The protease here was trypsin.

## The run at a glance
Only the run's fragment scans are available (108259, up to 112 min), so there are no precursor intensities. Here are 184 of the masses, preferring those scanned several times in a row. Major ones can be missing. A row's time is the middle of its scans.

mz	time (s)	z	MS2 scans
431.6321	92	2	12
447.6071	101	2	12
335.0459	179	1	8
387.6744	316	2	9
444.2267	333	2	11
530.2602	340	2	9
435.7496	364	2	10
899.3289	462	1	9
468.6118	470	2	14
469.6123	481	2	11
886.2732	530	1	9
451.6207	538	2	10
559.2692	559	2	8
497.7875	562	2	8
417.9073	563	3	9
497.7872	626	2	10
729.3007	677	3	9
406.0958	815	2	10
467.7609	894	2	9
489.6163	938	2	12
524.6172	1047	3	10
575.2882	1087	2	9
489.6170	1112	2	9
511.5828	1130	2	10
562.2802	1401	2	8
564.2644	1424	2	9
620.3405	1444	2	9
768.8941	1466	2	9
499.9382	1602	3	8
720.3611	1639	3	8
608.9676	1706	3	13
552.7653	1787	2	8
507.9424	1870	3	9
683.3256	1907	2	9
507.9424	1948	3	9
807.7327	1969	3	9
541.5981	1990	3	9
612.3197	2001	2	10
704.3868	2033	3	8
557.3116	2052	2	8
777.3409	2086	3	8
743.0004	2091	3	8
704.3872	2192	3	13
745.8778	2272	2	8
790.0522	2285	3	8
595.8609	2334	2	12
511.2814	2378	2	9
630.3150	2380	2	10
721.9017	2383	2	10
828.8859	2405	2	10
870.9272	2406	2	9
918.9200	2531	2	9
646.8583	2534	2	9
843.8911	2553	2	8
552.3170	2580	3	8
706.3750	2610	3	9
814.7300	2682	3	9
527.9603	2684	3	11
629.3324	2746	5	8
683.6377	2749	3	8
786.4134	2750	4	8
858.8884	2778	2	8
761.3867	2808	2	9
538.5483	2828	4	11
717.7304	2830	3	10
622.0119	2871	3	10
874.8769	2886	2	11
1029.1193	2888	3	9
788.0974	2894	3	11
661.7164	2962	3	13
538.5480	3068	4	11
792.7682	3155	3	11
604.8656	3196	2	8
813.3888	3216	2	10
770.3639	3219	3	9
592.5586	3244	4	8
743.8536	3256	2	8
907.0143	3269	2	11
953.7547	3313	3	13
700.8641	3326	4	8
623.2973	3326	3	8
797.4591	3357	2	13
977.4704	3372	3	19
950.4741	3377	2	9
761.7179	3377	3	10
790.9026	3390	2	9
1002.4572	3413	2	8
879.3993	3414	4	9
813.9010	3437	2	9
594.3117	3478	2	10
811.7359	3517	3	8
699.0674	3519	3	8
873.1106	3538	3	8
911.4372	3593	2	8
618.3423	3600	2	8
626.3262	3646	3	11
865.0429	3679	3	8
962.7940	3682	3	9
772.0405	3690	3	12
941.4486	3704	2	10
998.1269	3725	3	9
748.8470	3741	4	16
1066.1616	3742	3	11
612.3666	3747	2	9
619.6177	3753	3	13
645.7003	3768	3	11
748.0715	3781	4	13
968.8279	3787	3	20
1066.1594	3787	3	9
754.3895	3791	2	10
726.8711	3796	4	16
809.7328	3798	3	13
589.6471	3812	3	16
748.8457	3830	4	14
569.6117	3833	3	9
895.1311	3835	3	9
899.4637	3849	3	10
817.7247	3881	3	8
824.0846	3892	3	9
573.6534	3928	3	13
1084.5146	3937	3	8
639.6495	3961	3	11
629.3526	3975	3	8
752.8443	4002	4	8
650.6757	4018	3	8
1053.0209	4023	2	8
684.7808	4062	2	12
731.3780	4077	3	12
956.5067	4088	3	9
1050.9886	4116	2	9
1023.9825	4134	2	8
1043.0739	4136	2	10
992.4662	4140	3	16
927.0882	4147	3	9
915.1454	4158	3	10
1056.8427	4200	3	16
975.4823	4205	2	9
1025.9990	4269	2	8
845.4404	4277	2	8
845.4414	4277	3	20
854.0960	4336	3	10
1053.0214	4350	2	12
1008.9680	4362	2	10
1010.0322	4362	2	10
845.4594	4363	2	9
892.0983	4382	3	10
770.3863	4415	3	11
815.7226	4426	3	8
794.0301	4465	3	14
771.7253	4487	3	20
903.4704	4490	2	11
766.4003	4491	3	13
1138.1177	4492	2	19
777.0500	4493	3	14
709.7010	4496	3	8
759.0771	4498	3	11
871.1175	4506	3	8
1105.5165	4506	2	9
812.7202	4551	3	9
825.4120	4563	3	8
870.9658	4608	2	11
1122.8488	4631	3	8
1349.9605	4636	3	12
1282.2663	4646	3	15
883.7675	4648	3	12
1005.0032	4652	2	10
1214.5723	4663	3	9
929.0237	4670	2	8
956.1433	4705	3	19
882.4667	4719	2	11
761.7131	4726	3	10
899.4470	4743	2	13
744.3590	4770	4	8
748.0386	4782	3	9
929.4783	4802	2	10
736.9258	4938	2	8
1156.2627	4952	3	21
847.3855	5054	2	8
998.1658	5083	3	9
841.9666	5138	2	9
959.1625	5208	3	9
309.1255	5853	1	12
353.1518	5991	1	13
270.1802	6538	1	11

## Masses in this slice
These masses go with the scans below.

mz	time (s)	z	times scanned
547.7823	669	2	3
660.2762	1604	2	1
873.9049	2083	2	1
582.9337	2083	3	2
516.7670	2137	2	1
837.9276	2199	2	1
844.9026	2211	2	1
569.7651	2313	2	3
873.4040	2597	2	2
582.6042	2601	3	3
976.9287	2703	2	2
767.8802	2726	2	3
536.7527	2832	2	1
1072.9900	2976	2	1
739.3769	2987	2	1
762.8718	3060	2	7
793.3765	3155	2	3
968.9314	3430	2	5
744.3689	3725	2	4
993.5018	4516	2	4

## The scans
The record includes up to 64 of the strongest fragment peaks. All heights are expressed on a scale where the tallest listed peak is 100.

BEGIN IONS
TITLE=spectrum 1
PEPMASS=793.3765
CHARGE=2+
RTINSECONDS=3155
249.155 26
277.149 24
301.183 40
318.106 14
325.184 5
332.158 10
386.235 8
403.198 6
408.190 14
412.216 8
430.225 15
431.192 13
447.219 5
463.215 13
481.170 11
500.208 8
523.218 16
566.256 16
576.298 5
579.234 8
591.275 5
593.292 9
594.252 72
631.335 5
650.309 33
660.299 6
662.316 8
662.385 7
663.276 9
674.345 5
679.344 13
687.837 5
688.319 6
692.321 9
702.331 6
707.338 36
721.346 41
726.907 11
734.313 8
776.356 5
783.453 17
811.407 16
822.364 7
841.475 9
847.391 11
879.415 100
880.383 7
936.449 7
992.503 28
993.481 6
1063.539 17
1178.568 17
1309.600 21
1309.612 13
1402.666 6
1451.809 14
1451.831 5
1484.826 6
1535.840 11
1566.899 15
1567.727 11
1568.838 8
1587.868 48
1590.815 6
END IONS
Identified fragments: {"879.415": "y(9)", "594.252": "b(5)", "721.346": "y(7)", "301.183": "y(3)", "707.338": "b(6)", "650.309": "y(6)", "992.503": "y(10)", "249.155": "a(2)", "277.149": "b(2)", "1063.539": "y(11)", "1178.568": "y(12)", "523.218": "b(4)", "430.225": "y(4)", "408.190": "b(3)", "679.344": "a(6)", "1309.612": "y(13)", "431.192": "IMDA internal", "847.391": "b(8)-H2O", "593.292": "y(5)", "412.216": "y(4)-H2O", "936.449": "b(9)", "993.481": "b(10)", "776.356": "b(7)-H2O"}
Sequence: YIMDAISAAGYEPGK (almost certain, 99%)
Another precursor seems to contribute: VSYPINHIENIVRPISSAPAAK (3+, m/z 792.77): y(4) 386.235, b(4) 447.219, y(7) 631.335, b(6) 674.345, b(7) 811.407, y(9) 841.475

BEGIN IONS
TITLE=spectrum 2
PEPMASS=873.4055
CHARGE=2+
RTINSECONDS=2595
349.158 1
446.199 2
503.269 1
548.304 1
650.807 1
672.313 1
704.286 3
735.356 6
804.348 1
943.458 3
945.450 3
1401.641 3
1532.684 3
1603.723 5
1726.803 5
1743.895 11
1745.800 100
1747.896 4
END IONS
Identified fragments: {"1745.800": "prec", "735.356": "y(6)", "1603.723": "y(14)", "704.286": "b(7)", "1532.684": "y(13)", "943.458": "y(8)", "1401.641": "y(12)", "446.199": "b(5)", "503.269": "y(4)", "650.807": "y(11)²⁺"}
Sequence: AAAMTEEVAHTMWAAR (almost certain, 99%)

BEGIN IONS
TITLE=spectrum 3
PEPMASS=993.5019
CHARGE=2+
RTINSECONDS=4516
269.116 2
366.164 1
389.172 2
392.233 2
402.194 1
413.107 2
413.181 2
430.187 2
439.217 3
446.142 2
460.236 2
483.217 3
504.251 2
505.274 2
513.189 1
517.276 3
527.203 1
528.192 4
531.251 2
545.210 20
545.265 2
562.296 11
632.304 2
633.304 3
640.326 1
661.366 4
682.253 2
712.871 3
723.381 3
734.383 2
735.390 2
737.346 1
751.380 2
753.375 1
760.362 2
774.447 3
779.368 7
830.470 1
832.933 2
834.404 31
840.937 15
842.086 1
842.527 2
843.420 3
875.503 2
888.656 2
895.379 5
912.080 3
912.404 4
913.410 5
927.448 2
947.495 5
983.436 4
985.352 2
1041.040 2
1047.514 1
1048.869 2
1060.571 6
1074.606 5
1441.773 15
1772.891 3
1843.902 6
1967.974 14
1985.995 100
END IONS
Identified fragments: none
Sequence: not identified

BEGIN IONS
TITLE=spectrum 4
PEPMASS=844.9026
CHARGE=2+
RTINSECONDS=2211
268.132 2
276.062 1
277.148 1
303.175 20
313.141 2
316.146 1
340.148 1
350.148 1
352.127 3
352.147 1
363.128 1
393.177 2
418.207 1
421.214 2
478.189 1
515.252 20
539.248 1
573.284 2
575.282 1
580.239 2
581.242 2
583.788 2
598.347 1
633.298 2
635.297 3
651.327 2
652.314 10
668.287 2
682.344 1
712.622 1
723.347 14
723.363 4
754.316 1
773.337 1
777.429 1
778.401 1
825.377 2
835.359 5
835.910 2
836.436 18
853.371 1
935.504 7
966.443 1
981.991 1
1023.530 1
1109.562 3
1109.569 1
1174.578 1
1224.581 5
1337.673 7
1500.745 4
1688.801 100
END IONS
Identified fragments: {"1688.801": "prec", "515.252": "y(4)", "303.175": "y(2)", "836.436": "y(7)", "723.347": "y(6)", "652.314": "y(5)", "935.504": "y(8)", "1337.673": "y(12)", "1224.581": "y(11)", "835.359": "b(8)-H2O", "1500.745": "y(13)", "352.127": "b(3)", "635.297": "y(5)-NH3", "580.239": "b(5)", "825.377": "a(8)", "835.910": "prec-H2O²⁺", "853.371": "b(8)", "1109.569": "y(10)", "1174.578": "b(11)", "754.316": "b(7)", "316.146": "LDS internal", "966.443": "b(9)", "418.207": "y(3)"}
Sequence: GMYLDSSVIAHPDQR (almost certain, 99%)

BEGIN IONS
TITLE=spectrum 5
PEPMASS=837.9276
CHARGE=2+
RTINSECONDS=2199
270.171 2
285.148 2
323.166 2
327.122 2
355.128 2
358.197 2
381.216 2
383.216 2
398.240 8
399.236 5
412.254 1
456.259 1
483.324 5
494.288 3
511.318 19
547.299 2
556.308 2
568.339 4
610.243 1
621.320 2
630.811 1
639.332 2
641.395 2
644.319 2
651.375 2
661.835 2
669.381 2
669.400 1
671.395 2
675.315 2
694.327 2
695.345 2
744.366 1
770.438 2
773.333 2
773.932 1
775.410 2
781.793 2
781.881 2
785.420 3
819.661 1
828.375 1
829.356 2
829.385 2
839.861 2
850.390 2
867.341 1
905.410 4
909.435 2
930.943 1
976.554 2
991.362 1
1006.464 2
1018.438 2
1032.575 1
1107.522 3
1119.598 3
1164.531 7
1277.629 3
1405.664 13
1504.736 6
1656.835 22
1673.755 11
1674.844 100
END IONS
Identified fragments: {"1674.844": "prec", "511.318": "b(5)", "1405.664": "y(14)", "398.240": "b(4)", "1164.531": "y(12)", "1504.736": "y(15)", "483.324": "a(5)", "905.410": "y(9)", "568.339": "b(6)", "494.288": "b(5)-NH3", "1107.522": "y(11)", "1277.629": "y(13)", "547.299": "y(5)", "651.375": "b(7)-H2O", "770.438": "b(8)", "694.327": "y(14)-H2O²⁺", "641.395": "a(7)", "1006.464": "y(10)", "381.216": "b(4)-NH3", "358.197": "y(3)-NH3", "644.319": "y(6)-H2O", "669.400": "b(7)", "744.366": "y(15)-NH3²⁺", "630.811": "y(13)-NH3²⁺"}
Sequence: IGVQLGTTGDADATEVK (almost certain, 99%)

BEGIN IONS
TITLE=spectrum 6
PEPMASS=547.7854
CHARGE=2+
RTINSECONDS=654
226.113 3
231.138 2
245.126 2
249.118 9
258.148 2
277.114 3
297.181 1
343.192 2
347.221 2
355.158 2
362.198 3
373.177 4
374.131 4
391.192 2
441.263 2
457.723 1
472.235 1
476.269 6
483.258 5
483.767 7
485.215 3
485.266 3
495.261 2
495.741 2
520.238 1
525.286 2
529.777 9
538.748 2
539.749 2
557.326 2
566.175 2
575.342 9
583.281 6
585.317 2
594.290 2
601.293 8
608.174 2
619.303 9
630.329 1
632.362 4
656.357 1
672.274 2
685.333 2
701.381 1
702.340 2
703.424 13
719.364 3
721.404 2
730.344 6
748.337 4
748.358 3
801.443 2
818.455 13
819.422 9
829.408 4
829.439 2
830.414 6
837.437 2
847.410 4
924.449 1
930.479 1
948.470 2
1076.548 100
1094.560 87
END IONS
Identified fragments: {"1094.560": "prec", "818.455": "y(7)", "703.424": "y(6)", "819.422": "a(7)", "249.118": "a(2)", "575.342": "y(5)", "619.303": "b(5)", "601.293": "b(5)-H2O", "730.344": "b(6)-H2O", "476.269": "y(4)", "483.258": "y(8)²⁺", "847.410": "b(7)", "374.131": "b(3)-H2O", "829.408": "b(7)-H2O", "748.358": "b(6)", "277.114": "b(2)", "948.470": "b(8)", "391.192": "FDK internal", "347.221": "y(3)", "801.443": "y(7)-NH3", "557.326": "y(5)-H2O", "231.138": "y(2)-NH3", "472.235": "DKVE internal", "520.238": "b(4)"}
Sequence: EFDKVEVTK (almost certain, 99%)

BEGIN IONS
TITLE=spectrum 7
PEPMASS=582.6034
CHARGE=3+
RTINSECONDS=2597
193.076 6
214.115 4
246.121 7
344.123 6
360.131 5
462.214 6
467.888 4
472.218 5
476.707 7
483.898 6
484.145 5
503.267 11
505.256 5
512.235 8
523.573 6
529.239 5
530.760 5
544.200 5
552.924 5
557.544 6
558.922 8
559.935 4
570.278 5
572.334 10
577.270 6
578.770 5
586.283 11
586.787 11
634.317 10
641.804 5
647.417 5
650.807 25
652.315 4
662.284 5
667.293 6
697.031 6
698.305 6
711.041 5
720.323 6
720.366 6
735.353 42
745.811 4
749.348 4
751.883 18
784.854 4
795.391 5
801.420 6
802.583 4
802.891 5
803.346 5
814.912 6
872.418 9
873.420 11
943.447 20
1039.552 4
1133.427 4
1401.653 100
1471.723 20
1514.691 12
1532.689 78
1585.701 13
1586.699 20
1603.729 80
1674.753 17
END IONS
Same neutral mass as scan 2, at another charge and at about the same time. The peaks in common include scan 2's y(4), y(6), y(8), y(11)²⁺, y(12), y(13) and y(14).
Identified fragments: {"1401.653": "y(12)", "1603.729": "y(14)", "1532.689": "y(13)", "735.353": "y(6)", "650.807": "y(11)²⁺", "1586.699": "y(14)-NH3", "943.447": "y(8)", "1674.753": "y(15)", "1585.701": "y(14)-H2O", "1514.691": "y(13)-H2O", "503.267": "y(4)", "586.283": "y(10)²⁺", "586.787": "y(10)²⁺ isotope", "634.317": "y(5)", "872.418": "y(7)", "558.922": "y(15)³⁺", "577.270": "y(10)-H2O²⁺", "641.804": "y(11)-H2O²⁺", "803.346": "b(8)", "214.115": "b(3)"}
Sequence: AAAMTEEVAHTMWAAR (almost certain, 99%)

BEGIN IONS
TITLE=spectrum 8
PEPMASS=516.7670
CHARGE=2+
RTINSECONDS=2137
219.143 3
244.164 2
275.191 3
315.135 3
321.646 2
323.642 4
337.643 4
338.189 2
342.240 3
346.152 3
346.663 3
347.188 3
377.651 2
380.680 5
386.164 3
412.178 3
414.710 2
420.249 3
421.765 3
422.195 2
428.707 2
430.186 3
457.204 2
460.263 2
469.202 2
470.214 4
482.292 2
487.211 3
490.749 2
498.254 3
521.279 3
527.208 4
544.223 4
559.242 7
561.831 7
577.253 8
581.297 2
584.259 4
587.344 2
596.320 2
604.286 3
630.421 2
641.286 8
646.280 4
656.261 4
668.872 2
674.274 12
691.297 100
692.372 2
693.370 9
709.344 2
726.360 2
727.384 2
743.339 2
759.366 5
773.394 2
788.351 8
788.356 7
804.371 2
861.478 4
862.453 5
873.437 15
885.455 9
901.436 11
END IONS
Identified fragments: {"691.297": "b(6)", "873.437": "a(8)", "674.274": "b(6)-NH3", "901.436": "b(8)", "885.455": "y(8)", "577.253": "b(5)", "559.242": "b(5)-H2O", "788.356": "b(7)", "337.643": "b(6)-NH3²⁺", "342.240": "y(3)", "487.211": "DKEN internal", "346.152": "b(6)²⁺", "386.164": "b(7)-NH3²⁺", "430.186": "GDKE internal"}
Sequence: FGDKENPLL (highly likely, 95%)

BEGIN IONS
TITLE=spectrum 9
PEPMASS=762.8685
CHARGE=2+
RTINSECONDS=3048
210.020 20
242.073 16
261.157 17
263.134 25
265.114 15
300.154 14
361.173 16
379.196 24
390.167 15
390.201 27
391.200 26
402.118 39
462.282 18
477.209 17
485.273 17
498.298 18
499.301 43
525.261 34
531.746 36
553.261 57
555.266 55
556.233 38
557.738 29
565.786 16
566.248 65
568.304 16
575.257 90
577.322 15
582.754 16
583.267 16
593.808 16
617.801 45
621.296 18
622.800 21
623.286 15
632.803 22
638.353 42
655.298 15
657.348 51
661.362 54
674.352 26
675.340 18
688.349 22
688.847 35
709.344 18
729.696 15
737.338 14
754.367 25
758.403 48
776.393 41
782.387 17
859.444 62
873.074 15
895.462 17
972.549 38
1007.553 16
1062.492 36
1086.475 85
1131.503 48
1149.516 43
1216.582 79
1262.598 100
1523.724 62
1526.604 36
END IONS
Identified fragments: {"1262.598": "b(11)", "575.257": "b(10)²⁺", "566.248": "b(10)-H2O²⁺", "661.362": "b(5)", "1131.503": "b(10)-H2O", "1149.516": "b(10)", "776.393": "b(6)", "531.746": "b(9)²⁺", "1062.492": "b(9)", "688.847": "b(12)²⁺ isotope", "754.367": "prec-NH3²⁺", "688.349": "b(12)²⁺", "622.800": "b(11)-H2O²⁺", "498.298": "b(4)", "623.286": "b(11)-NH3²⁺"}
Sequence: VREIYDNGDSLIM (almost certain, 99%)

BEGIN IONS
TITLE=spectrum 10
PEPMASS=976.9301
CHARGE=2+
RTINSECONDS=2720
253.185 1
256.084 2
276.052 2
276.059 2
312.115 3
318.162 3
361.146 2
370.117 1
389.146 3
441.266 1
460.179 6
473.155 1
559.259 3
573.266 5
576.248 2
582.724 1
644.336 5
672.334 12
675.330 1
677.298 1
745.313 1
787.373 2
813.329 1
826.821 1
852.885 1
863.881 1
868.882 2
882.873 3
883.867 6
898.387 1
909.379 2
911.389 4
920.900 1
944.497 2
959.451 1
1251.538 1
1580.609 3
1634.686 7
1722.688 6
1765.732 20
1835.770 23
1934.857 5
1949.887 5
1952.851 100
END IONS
Identified fragments: {"1952.851": "prec", "1835.770": "b(16)", "672.334": "b(6)", "460.179": "b(4)", "573.266": "b(5)", "911.389": "y(16)-H2O²⁺", "318.162": "y(3)", "882.873": "b(15)²⁺", "389.146": "C(cam)DL internal", "576.248": "y(5)", "787.373": "b(7)", "909.379": "b(16)-H2O²⁺", "677.298": "y(6)", "745.313": "b(13)-NH3²⁺", "898.387": "b(8)-H2O"}
Sequence: IAC(cam)DLVDEGM(ox)RTEEEAV (almost certain, 99%)

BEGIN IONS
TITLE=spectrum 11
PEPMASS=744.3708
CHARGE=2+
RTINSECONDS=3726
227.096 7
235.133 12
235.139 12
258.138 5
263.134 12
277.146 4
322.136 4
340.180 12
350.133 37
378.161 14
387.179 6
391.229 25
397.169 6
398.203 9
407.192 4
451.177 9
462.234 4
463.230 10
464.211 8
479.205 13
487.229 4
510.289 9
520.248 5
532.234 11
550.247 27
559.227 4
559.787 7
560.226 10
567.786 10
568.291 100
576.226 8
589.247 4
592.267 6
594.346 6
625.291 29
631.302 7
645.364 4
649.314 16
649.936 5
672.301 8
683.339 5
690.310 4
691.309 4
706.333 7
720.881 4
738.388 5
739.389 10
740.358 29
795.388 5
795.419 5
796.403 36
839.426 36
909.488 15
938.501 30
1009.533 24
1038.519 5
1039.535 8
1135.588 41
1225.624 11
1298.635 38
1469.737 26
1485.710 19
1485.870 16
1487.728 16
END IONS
Identified fragments: {"839.426": "y(7)", "938.501": "y(8)", "740.358": "y(6)", "550.247": "b(5)", "1009.533": "y(9)", "1487.728": "prec", "649.314": "b(6)", "378.161": "b(3)", "479.205": "b(4)", "263.134": "b(2)", "235.139": "a(2)", "532.234": "b(5)-H2O", "631.302": "b(6)-H2O", "258.138": "y(2)-H2O", "683.339": "y(5)", "407.192": "y(3)"}
Sequence: YVDTAVVGYLMEK (almost certain, 99%)

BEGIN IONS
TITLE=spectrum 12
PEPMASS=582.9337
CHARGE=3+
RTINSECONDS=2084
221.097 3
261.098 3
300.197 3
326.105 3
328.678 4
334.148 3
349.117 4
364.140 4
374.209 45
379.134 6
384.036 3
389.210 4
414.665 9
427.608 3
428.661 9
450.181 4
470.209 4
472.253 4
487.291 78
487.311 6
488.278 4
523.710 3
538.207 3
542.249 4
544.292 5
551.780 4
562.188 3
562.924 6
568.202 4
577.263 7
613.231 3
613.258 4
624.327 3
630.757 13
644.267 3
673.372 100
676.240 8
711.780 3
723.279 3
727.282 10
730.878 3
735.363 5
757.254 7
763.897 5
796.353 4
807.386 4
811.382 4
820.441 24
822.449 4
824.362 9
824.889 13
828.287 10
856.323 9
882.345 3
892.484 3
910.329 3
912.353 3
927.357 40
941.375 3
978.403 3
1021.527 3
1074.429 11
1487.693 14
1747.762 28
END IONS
Identified fragments: {"673.372": "y(5)", "487.291": "y(4)", "374.209": "y(3)", "927.357": "b(8)", "820.441": "y(6)", "1487.693": "y(12)", "630.757": "b(10)²⁺", "1074.429": "b(9)", "727.282": "b(6)", "824.362": "y(13)²⁺", "428.661": "b(7)²⁺", "856.323": "b(7)", "577.263": "prec-NH3³⁺", "328.678": "y(5)-NH3²⁺", "364.140": "b(6)²⁺", "910.329": "b(8)-NH3"}
Sequence: VC(cam)THNDEAFWIQAR (almost certain, 99%)

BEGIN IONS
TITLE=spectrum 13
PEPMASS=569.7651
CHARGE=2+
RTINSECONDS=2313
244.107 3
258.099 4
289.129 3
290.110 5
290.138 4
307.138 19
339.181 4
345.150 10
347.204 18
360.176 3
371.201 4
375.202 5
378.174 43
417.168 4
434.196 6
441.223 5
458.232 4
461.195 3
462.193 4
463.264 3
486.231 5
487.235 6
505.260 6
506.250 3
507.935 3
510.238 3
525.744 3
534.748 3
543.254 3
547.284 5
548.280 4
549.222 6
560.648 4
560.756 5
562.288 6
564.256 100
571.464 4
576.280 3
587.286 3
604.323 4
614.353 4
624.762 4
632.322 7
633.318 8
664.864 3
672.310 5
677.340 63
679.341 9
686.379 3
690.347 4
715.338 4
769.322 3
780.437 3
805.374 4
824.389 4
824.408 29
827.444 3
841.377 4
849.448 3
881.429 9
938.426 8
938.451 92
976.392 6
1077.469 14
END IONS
Identified fragments: {"564.256": "y(4)", "938.451": "y(8)", "677.340": "y(5)", "378.174": "y(3)", "824.408": "y(6)", "307.138": "y(2)", "881.429": "y(7)", "441.223": "y(7)²⁺", "375.202": "GGFI internal", "290.110": "y(2)-NH3", "560.756": "prec-H2O²⁺", "462.193": "b(5)", "339.181": "y(5)²⁺", "289.129": "y(2)-H2O", "525.744": "y(9)-NH3²⁺"}
Sequence: AEGGFIWAC(cam)K (almost certain, 99%)

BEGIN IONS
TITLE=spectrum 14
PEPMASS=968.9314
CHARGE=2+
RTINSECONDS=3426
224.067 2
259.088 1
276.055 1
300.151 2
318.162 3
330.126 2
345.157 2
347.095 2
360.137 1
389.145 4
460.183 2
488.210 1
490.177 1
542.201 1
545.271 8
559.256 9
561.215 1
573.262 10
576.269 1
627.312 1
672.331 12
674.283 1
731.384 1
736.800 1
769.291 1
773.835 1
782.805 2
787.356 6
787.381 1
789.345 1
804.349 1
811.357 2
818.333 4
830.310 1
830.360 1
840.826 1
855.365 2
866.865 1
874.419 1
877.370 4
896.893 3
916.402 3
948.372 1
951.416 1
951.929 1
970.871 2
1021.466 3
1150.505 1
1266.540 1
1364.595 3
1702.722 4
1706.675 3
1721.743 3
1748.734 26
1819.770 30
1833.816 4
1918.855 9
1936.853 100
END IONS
Compared with scan 10, this peptide measures about 16.00 Da lighter. The peaks in common include scan 10's b(4), b(5), b(6), b(7) and y(3). Moved by the same mass: that scan's b(16) to 1819.770.
Identified fragments: {"1936.853": "prec", "1819.770": "b(16)", "1748.734": "b(15)", "672.331": "b(6)", "573.262": "b(5)", "545.271": "a(5)", "787.356": "b(7)", "389.145": "C(cam)DL internal", "1021.466": "y(9)", "318.162": "y(3)", "916.402": "b(8)", "1364.595": "y(12)", "330.126": "EEA internal", "345.157": "b(3)", "460.183": "b(4)", "300.151": "y(3)-H2O", "360.137": "TEE internal", "674.283": "y(12)-NH3²⁺", "1150.505": "y(10)", "488.210": "C(cam)DLV internal"}
Sequence: IAC(cam)DLVDEGMRTEEEAV (almost certain, 99%)

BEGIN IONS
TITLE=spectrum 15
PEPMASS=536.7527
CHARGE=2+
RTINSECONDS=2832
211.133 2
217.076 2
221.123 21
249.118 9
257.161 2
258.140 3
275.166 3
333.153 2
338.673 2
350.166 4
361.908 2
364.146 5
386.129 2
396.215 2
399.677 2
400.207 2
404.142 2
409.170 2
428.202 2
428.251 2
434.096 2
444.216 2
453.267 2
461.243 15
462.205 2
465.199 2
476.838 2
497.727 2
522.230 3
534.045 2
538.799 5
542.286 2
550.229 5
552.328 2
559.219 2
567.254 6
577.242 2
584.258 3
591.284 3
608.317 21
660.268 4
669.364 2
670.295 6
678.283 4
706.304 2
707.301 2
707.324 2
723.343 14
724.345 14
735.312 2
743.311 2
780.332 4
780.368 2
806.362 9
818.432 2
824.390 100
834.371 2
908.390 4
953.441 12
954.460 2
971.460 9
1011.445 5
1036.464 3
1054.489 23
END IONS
Identified fragments: {"824.390": "y(6)", "608.317": "y(4)", "461.243": "y(3)", "723.343": "y(5)", "953.441": "y(7)-H2O", "971.460": "y(7)", "364.146": "FTD internal", "550.229": "TDFW internal", "350.166": "b(3)", "780.332": "b(6)-H2O", "908.390": "b(7)-H2O", "591.284": "y(4)-NH3", "258.140": "y(2)-NH3", "275.166": "y(2)", "257.161": "y(2)-H2O", "465.199": "b(4)", "444.216": "y(3)-NH3", "577.242": "DFWQ internal"}
Sequence: TFTDFWQK (almost certain, 99%)

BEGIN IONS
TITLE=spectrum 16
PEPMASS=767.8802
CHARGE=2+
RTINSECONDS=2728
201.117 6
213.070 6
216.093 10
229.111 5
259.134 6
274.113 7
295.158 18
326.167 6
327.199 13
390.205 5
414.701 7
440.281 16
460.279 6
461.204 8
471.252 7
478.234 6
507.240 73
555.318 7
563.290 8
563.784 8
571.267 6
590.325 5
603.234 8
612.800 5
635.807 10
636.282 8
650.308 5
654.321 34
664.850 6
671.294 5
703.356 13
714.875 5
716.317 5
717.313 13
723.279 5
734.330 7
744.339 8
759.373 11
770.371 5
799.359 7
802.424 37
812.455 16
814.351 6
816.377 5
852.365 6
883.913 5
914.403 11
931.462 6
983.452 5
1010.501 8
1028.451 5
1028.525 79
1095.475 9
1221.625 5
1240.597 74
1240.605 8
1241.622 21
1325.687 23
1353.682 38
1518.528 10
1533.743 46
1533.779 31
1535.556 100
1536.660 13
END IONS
Identified fragments: {"1028.525": "b(9)", "507.240": "y(4)", "1353.682": "b(12)", "1325.687": "a(12)", "812.455": "b(7)", "440.281": "b(4)", "327.199": "b(3)", "759.373": "prec-NH3²⁺", "1095.475": "y(9)", "1240.605": "b(11)", "1010.501": "b(9)-H2O", "563.290": "b(10)²⁺", "636.282": "y(5)", "471.252": "NLDK internal", "555.318": "b(5)", "326.167": "PDI internal", "852.365": "y(7)"}
Sequence: VINLDKESEPDIY (almost certain, 99%)

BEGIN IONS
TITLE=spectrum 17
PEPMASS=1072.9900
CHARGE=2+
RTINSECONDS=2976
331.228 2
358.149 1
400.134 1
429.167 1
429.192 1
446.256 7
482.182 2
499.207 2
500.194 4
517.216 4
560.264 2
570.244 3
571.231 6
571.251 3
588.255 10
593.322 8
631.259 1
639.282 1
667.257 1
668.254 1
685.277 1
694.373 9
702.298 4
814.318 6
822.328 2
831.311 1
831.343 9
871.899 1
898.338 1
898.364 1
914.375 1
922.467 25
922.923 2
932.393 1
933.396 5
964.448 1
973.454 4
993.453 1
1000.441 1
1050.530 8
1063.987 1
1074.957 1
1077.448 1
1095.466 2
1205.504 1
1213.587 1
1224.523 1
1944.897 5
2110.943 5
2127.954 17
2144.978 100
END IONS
Identified fragments: {"2144.978": "prec", "922.467": "y(8)", "588.255": "b(6)", "694.373": "y(6)", "831.343": "b(8)", "593.322": "y(5)", "1050.530": "y(9)", "446.256": "y(4)", "814.318": "b(8)-NH3", "571.231": "b(6)-NH3", "1944.897": "y(17)", "517.216": "b(5)", "500.194": "b(5)-NH3", "702.298": "b(7)", "570.244": "b(6)-H2O", "331.228": "y(3)", "499.207": "b(5)-H2O", "560.264": "a(6)", "1095.466": "b(10)", "1077.448": "b(10)-H2O", "932.393": "b(9)", "914.375": "b(9)-H2O", "1063.987": "prec-H2O²⁺", "1205.504": "b(11)-H2O", "685.277": "b(7)-NH3", "1213.587": "y(10)", "871.899": "y(15)²⁺", "964.448": "y(17)-NH3²⁺"}
Sequence: AETTNANETYQPMTFDAIK (almost certain, 99%)

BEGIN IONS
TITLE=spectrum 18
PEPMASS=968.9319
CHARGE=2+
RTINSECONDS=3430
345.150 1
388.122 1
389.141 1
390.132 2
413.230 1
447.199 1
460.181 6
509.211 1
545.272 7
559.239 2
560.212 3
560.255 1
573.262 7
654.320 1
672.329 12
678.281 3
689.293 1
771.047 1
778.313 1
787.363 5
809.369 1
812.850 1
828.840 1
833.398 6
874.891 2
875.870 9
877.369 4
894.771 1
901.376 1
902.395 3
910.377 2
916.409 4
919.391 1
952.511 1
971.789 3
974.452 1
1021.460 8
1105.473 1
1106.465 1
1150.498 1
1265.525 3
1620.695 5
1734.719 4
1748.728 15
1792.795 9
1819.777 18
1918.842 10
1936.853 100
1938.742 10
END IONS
The same precursor as scan 14 and at about the same time. Shared peaks include scan 14's b(5), b(6), b(7), b(8), b(15), b(16), y(9) and y(10).
Identified fragments: {"1936.853": "prec", "1819.777": "b(16)", "1748.728": "b(15)", "672.329": "b(6)", "1021.460": "y(9)", "573.262": "b(5)", "545.272": "a(5)", "833.398": "y(7)", "460.181": "b(4)", "787.363": "b(7)", "1734.719": "y(15)-H2O", "916.409": "b(8)", "1265.525": "y(11)", "910.377": "b(16)²⁺", "874.891": "b(15)²⁺", "901.376": "b(16)-H2O²⁺", "654.320": "b(6)-H2O", "1150.498": "y(10)"}
Sequence: IAC(cam)DLVDEGMRTEEEAV (almost certain, 99%)

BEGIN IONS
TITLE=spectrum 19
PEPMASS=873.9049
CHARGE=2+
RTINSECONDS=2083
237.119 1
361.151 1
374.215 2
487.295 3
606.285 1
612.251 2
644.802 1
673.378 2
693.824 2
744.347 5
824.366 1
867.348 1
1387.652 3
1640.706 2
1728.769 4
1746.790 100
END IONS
Same neutral mass as scan 12, at another charge and at about the same time. Recurring here: scan 12's y(3), y(4), y(5) and y(13)²⁺.
Identified fragments: {"1746.790": "prec", "744.347": "y(12)²⁺", "487.295": "y(4)", "374.215": "y(3)", "693.824": "y(11)²⁺", "673.378": "y(5)", "612.251": "b(5)", "824.366": "y(13)²⁺", "361.151": "b(3)"}
Sequence: VC(cam)THNDEAFWIQAR (highly likely, 90%)

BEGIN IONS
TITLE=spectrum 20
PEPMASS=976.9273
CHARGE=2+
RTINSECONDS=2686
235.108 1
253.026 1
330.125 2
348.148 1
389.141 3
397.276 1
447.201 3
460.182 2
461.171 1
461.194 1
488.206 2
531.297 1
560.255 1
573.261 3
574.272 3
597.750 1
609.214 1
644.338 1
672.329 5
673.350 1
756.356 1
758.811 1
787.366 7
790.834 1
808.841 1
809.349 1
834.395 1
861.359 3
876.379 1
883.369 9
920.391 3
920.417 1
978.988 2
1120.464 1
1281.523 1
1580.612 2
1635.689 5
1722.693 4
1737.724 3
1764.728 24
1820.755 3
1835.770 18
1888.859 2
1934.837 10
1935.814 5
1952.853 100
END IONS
Same precursor as scan 10. The peaks in common include that scan's b(4), b(5), b(6), b(7) and b(16).
Identified fragments: {"1952.853": "prec", "1764.728": "b(15)", "1835.770": "b(16)", "787.366": "b(7)", "1635.689": "b(14)", "672.329": "b(6)", "920.391": "y(16)²⁺", "573.261": "b(5)", "447.201": "y(4)", "460.182": "b(4)", "330.125": "EEA internal", "809.349": "b(14)-H2O²⁺", "644.338": "a(6)", "1281.523": "y(11)", "1120.464": "b(10)"}
Sequence: IAC(cam)DLVDEGM(ox)RTEEEAV (almost certain, 99%)

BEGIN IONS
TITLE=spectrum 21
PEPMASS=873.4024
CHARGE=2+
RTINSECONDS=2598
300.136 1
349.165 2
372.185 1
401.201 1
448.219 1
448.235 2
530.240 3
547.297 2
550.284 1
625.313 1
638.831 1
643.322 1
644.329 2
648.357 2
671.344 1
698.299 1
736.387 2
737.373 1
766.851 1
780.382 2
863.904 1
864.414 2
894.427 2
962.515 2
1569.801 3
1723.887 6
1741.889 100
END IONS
Identified fragments: {"864.414": "prec-H2O²⁺", "766.851": "y(13)²⁺"}
Sequence: AAAMTEEVAHTMWAAR (about even, 60%) or none of these (about even, 40%)

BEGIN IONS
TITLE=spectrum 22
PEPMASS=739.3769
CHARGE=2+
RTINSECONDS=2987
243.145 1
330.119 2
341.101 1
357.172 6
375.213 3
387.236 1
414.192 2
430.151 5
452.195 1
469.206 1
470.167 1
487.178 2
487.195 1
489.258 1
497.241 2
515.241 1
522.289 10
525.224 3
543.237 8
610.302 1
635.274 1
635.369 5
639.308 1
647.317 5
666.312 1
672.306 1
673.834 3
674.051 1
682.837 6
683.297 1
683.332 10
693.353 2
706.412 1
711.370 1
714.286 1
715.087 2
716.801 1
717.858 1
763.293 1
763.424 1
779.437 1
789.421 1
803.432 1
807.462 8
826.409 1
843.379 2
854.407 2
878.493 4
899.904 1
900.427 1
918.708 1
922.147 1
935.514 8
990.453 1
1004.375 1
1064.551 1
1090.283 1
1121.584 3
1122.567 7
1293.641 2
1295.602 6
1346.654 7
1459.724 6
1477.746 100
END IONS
Identified fragments: {"1477.746": "prec", "522.289": "y(4)", "935.514": "y(9)", "543.237": "b(6)", "807.462": "y(7)", "1346.654": "y(14)-H2O", "357.172": "b(4)", "682.837": "y(14)²⁺", "647.317": "y(13)²⁺", "635.369": "y(5)", "878.493": "y(8)", "673.834": "y(14)-H2O²⁺", "1121.584": "y(11)", "525.224": "b(6)-H2O", "414.192": "b(5)", "843.379": "b(10)", "1293.641": "y(13)", "515.241": "a(6)", "1064.551": "y(10)", "706.412": "y(6)", "610.302": "y(12)-NH3²⁺"}
Sequence: IAGDGEGATALFEVK (almost certain, 99%)

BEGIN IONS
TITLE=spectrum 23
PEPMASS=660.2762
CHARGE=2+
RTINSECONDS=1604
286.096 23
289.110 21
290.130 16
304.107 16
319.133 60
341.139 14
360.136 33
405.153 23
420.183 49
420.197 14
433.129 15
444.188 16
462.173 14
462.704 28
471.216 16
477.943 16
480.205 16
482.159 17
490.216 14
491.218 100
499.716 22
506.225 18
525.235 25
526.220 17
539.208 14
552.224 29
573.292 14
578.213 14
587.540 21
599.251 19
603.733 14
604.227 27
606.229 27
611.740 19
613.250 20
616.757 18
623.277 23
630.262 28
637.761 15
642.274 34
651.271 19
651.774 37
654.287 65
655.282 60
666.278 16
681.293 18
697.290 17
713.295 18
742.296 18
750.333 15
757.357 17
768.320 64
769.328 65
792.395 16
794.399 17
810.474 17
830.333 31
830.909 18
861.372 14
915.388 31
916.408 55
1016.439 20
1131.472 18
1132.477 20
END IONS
Identified fragments: {"491.218": "y(4)", "654.287": "y(5)", "768.320": "y(6)", "319.133": "y(2)", "420.183": "y(3)", "915.388": "y(7)", "552.224": "b(5)", "405.153": "b(4)", "286.096": "b(3)-H2O", "499.716": "y(8)-H2O²⁺", "1016.439": "y(8)", "1132.477": "y(9) isotope", "651.271": "prec-H2O²⁺", "616.757": "y(10)²⁺", "1131.472": "y(9)", "526.220": "TFNY internal", "304.107": "b(3)"}
Sequence: STDTFNYATYH (almost certain, 99%)

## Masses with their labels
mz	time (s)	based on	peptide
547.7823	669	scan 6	EFDKVEVTK
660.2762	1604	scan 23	STDTFNYATYH
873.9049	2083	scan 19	VC(cam)THNDEAFWIQAR
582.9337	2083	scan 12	VC(cam)THNDEAFWIQAR
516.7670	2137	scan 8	FGDKENPLL
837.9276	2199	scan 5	IGVQLGTTGDADATEVK
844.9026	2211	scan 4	GMYLDSSVIAHPDQR
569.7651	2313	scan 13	AEGGFIWAC(cam)K
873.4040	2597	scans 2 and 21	AAAMTEEVAHTMWAAR
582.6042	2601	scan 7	AAAMTEEVAHTMWAAR
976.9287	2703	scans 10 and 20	IAC(cam)DLVDEGM(ox)RTEEEAV
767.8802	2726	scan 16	VINLDKESEPDIY
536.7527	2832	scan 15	TFTDFWQK
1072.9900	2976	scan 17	AETTNANETYQPMTFDAIK
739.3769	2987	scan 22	IAGDGEGATALFEVK
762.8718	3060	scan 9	VREIYDNGDSLIM
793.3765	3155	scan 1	YIMDAISAAGYEPGK
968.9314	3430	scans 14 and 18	IAC(cam)DLVDEGMRTEEEAV
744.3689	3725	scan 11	YVDTAVVGYLMEK
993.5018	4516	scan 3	unknown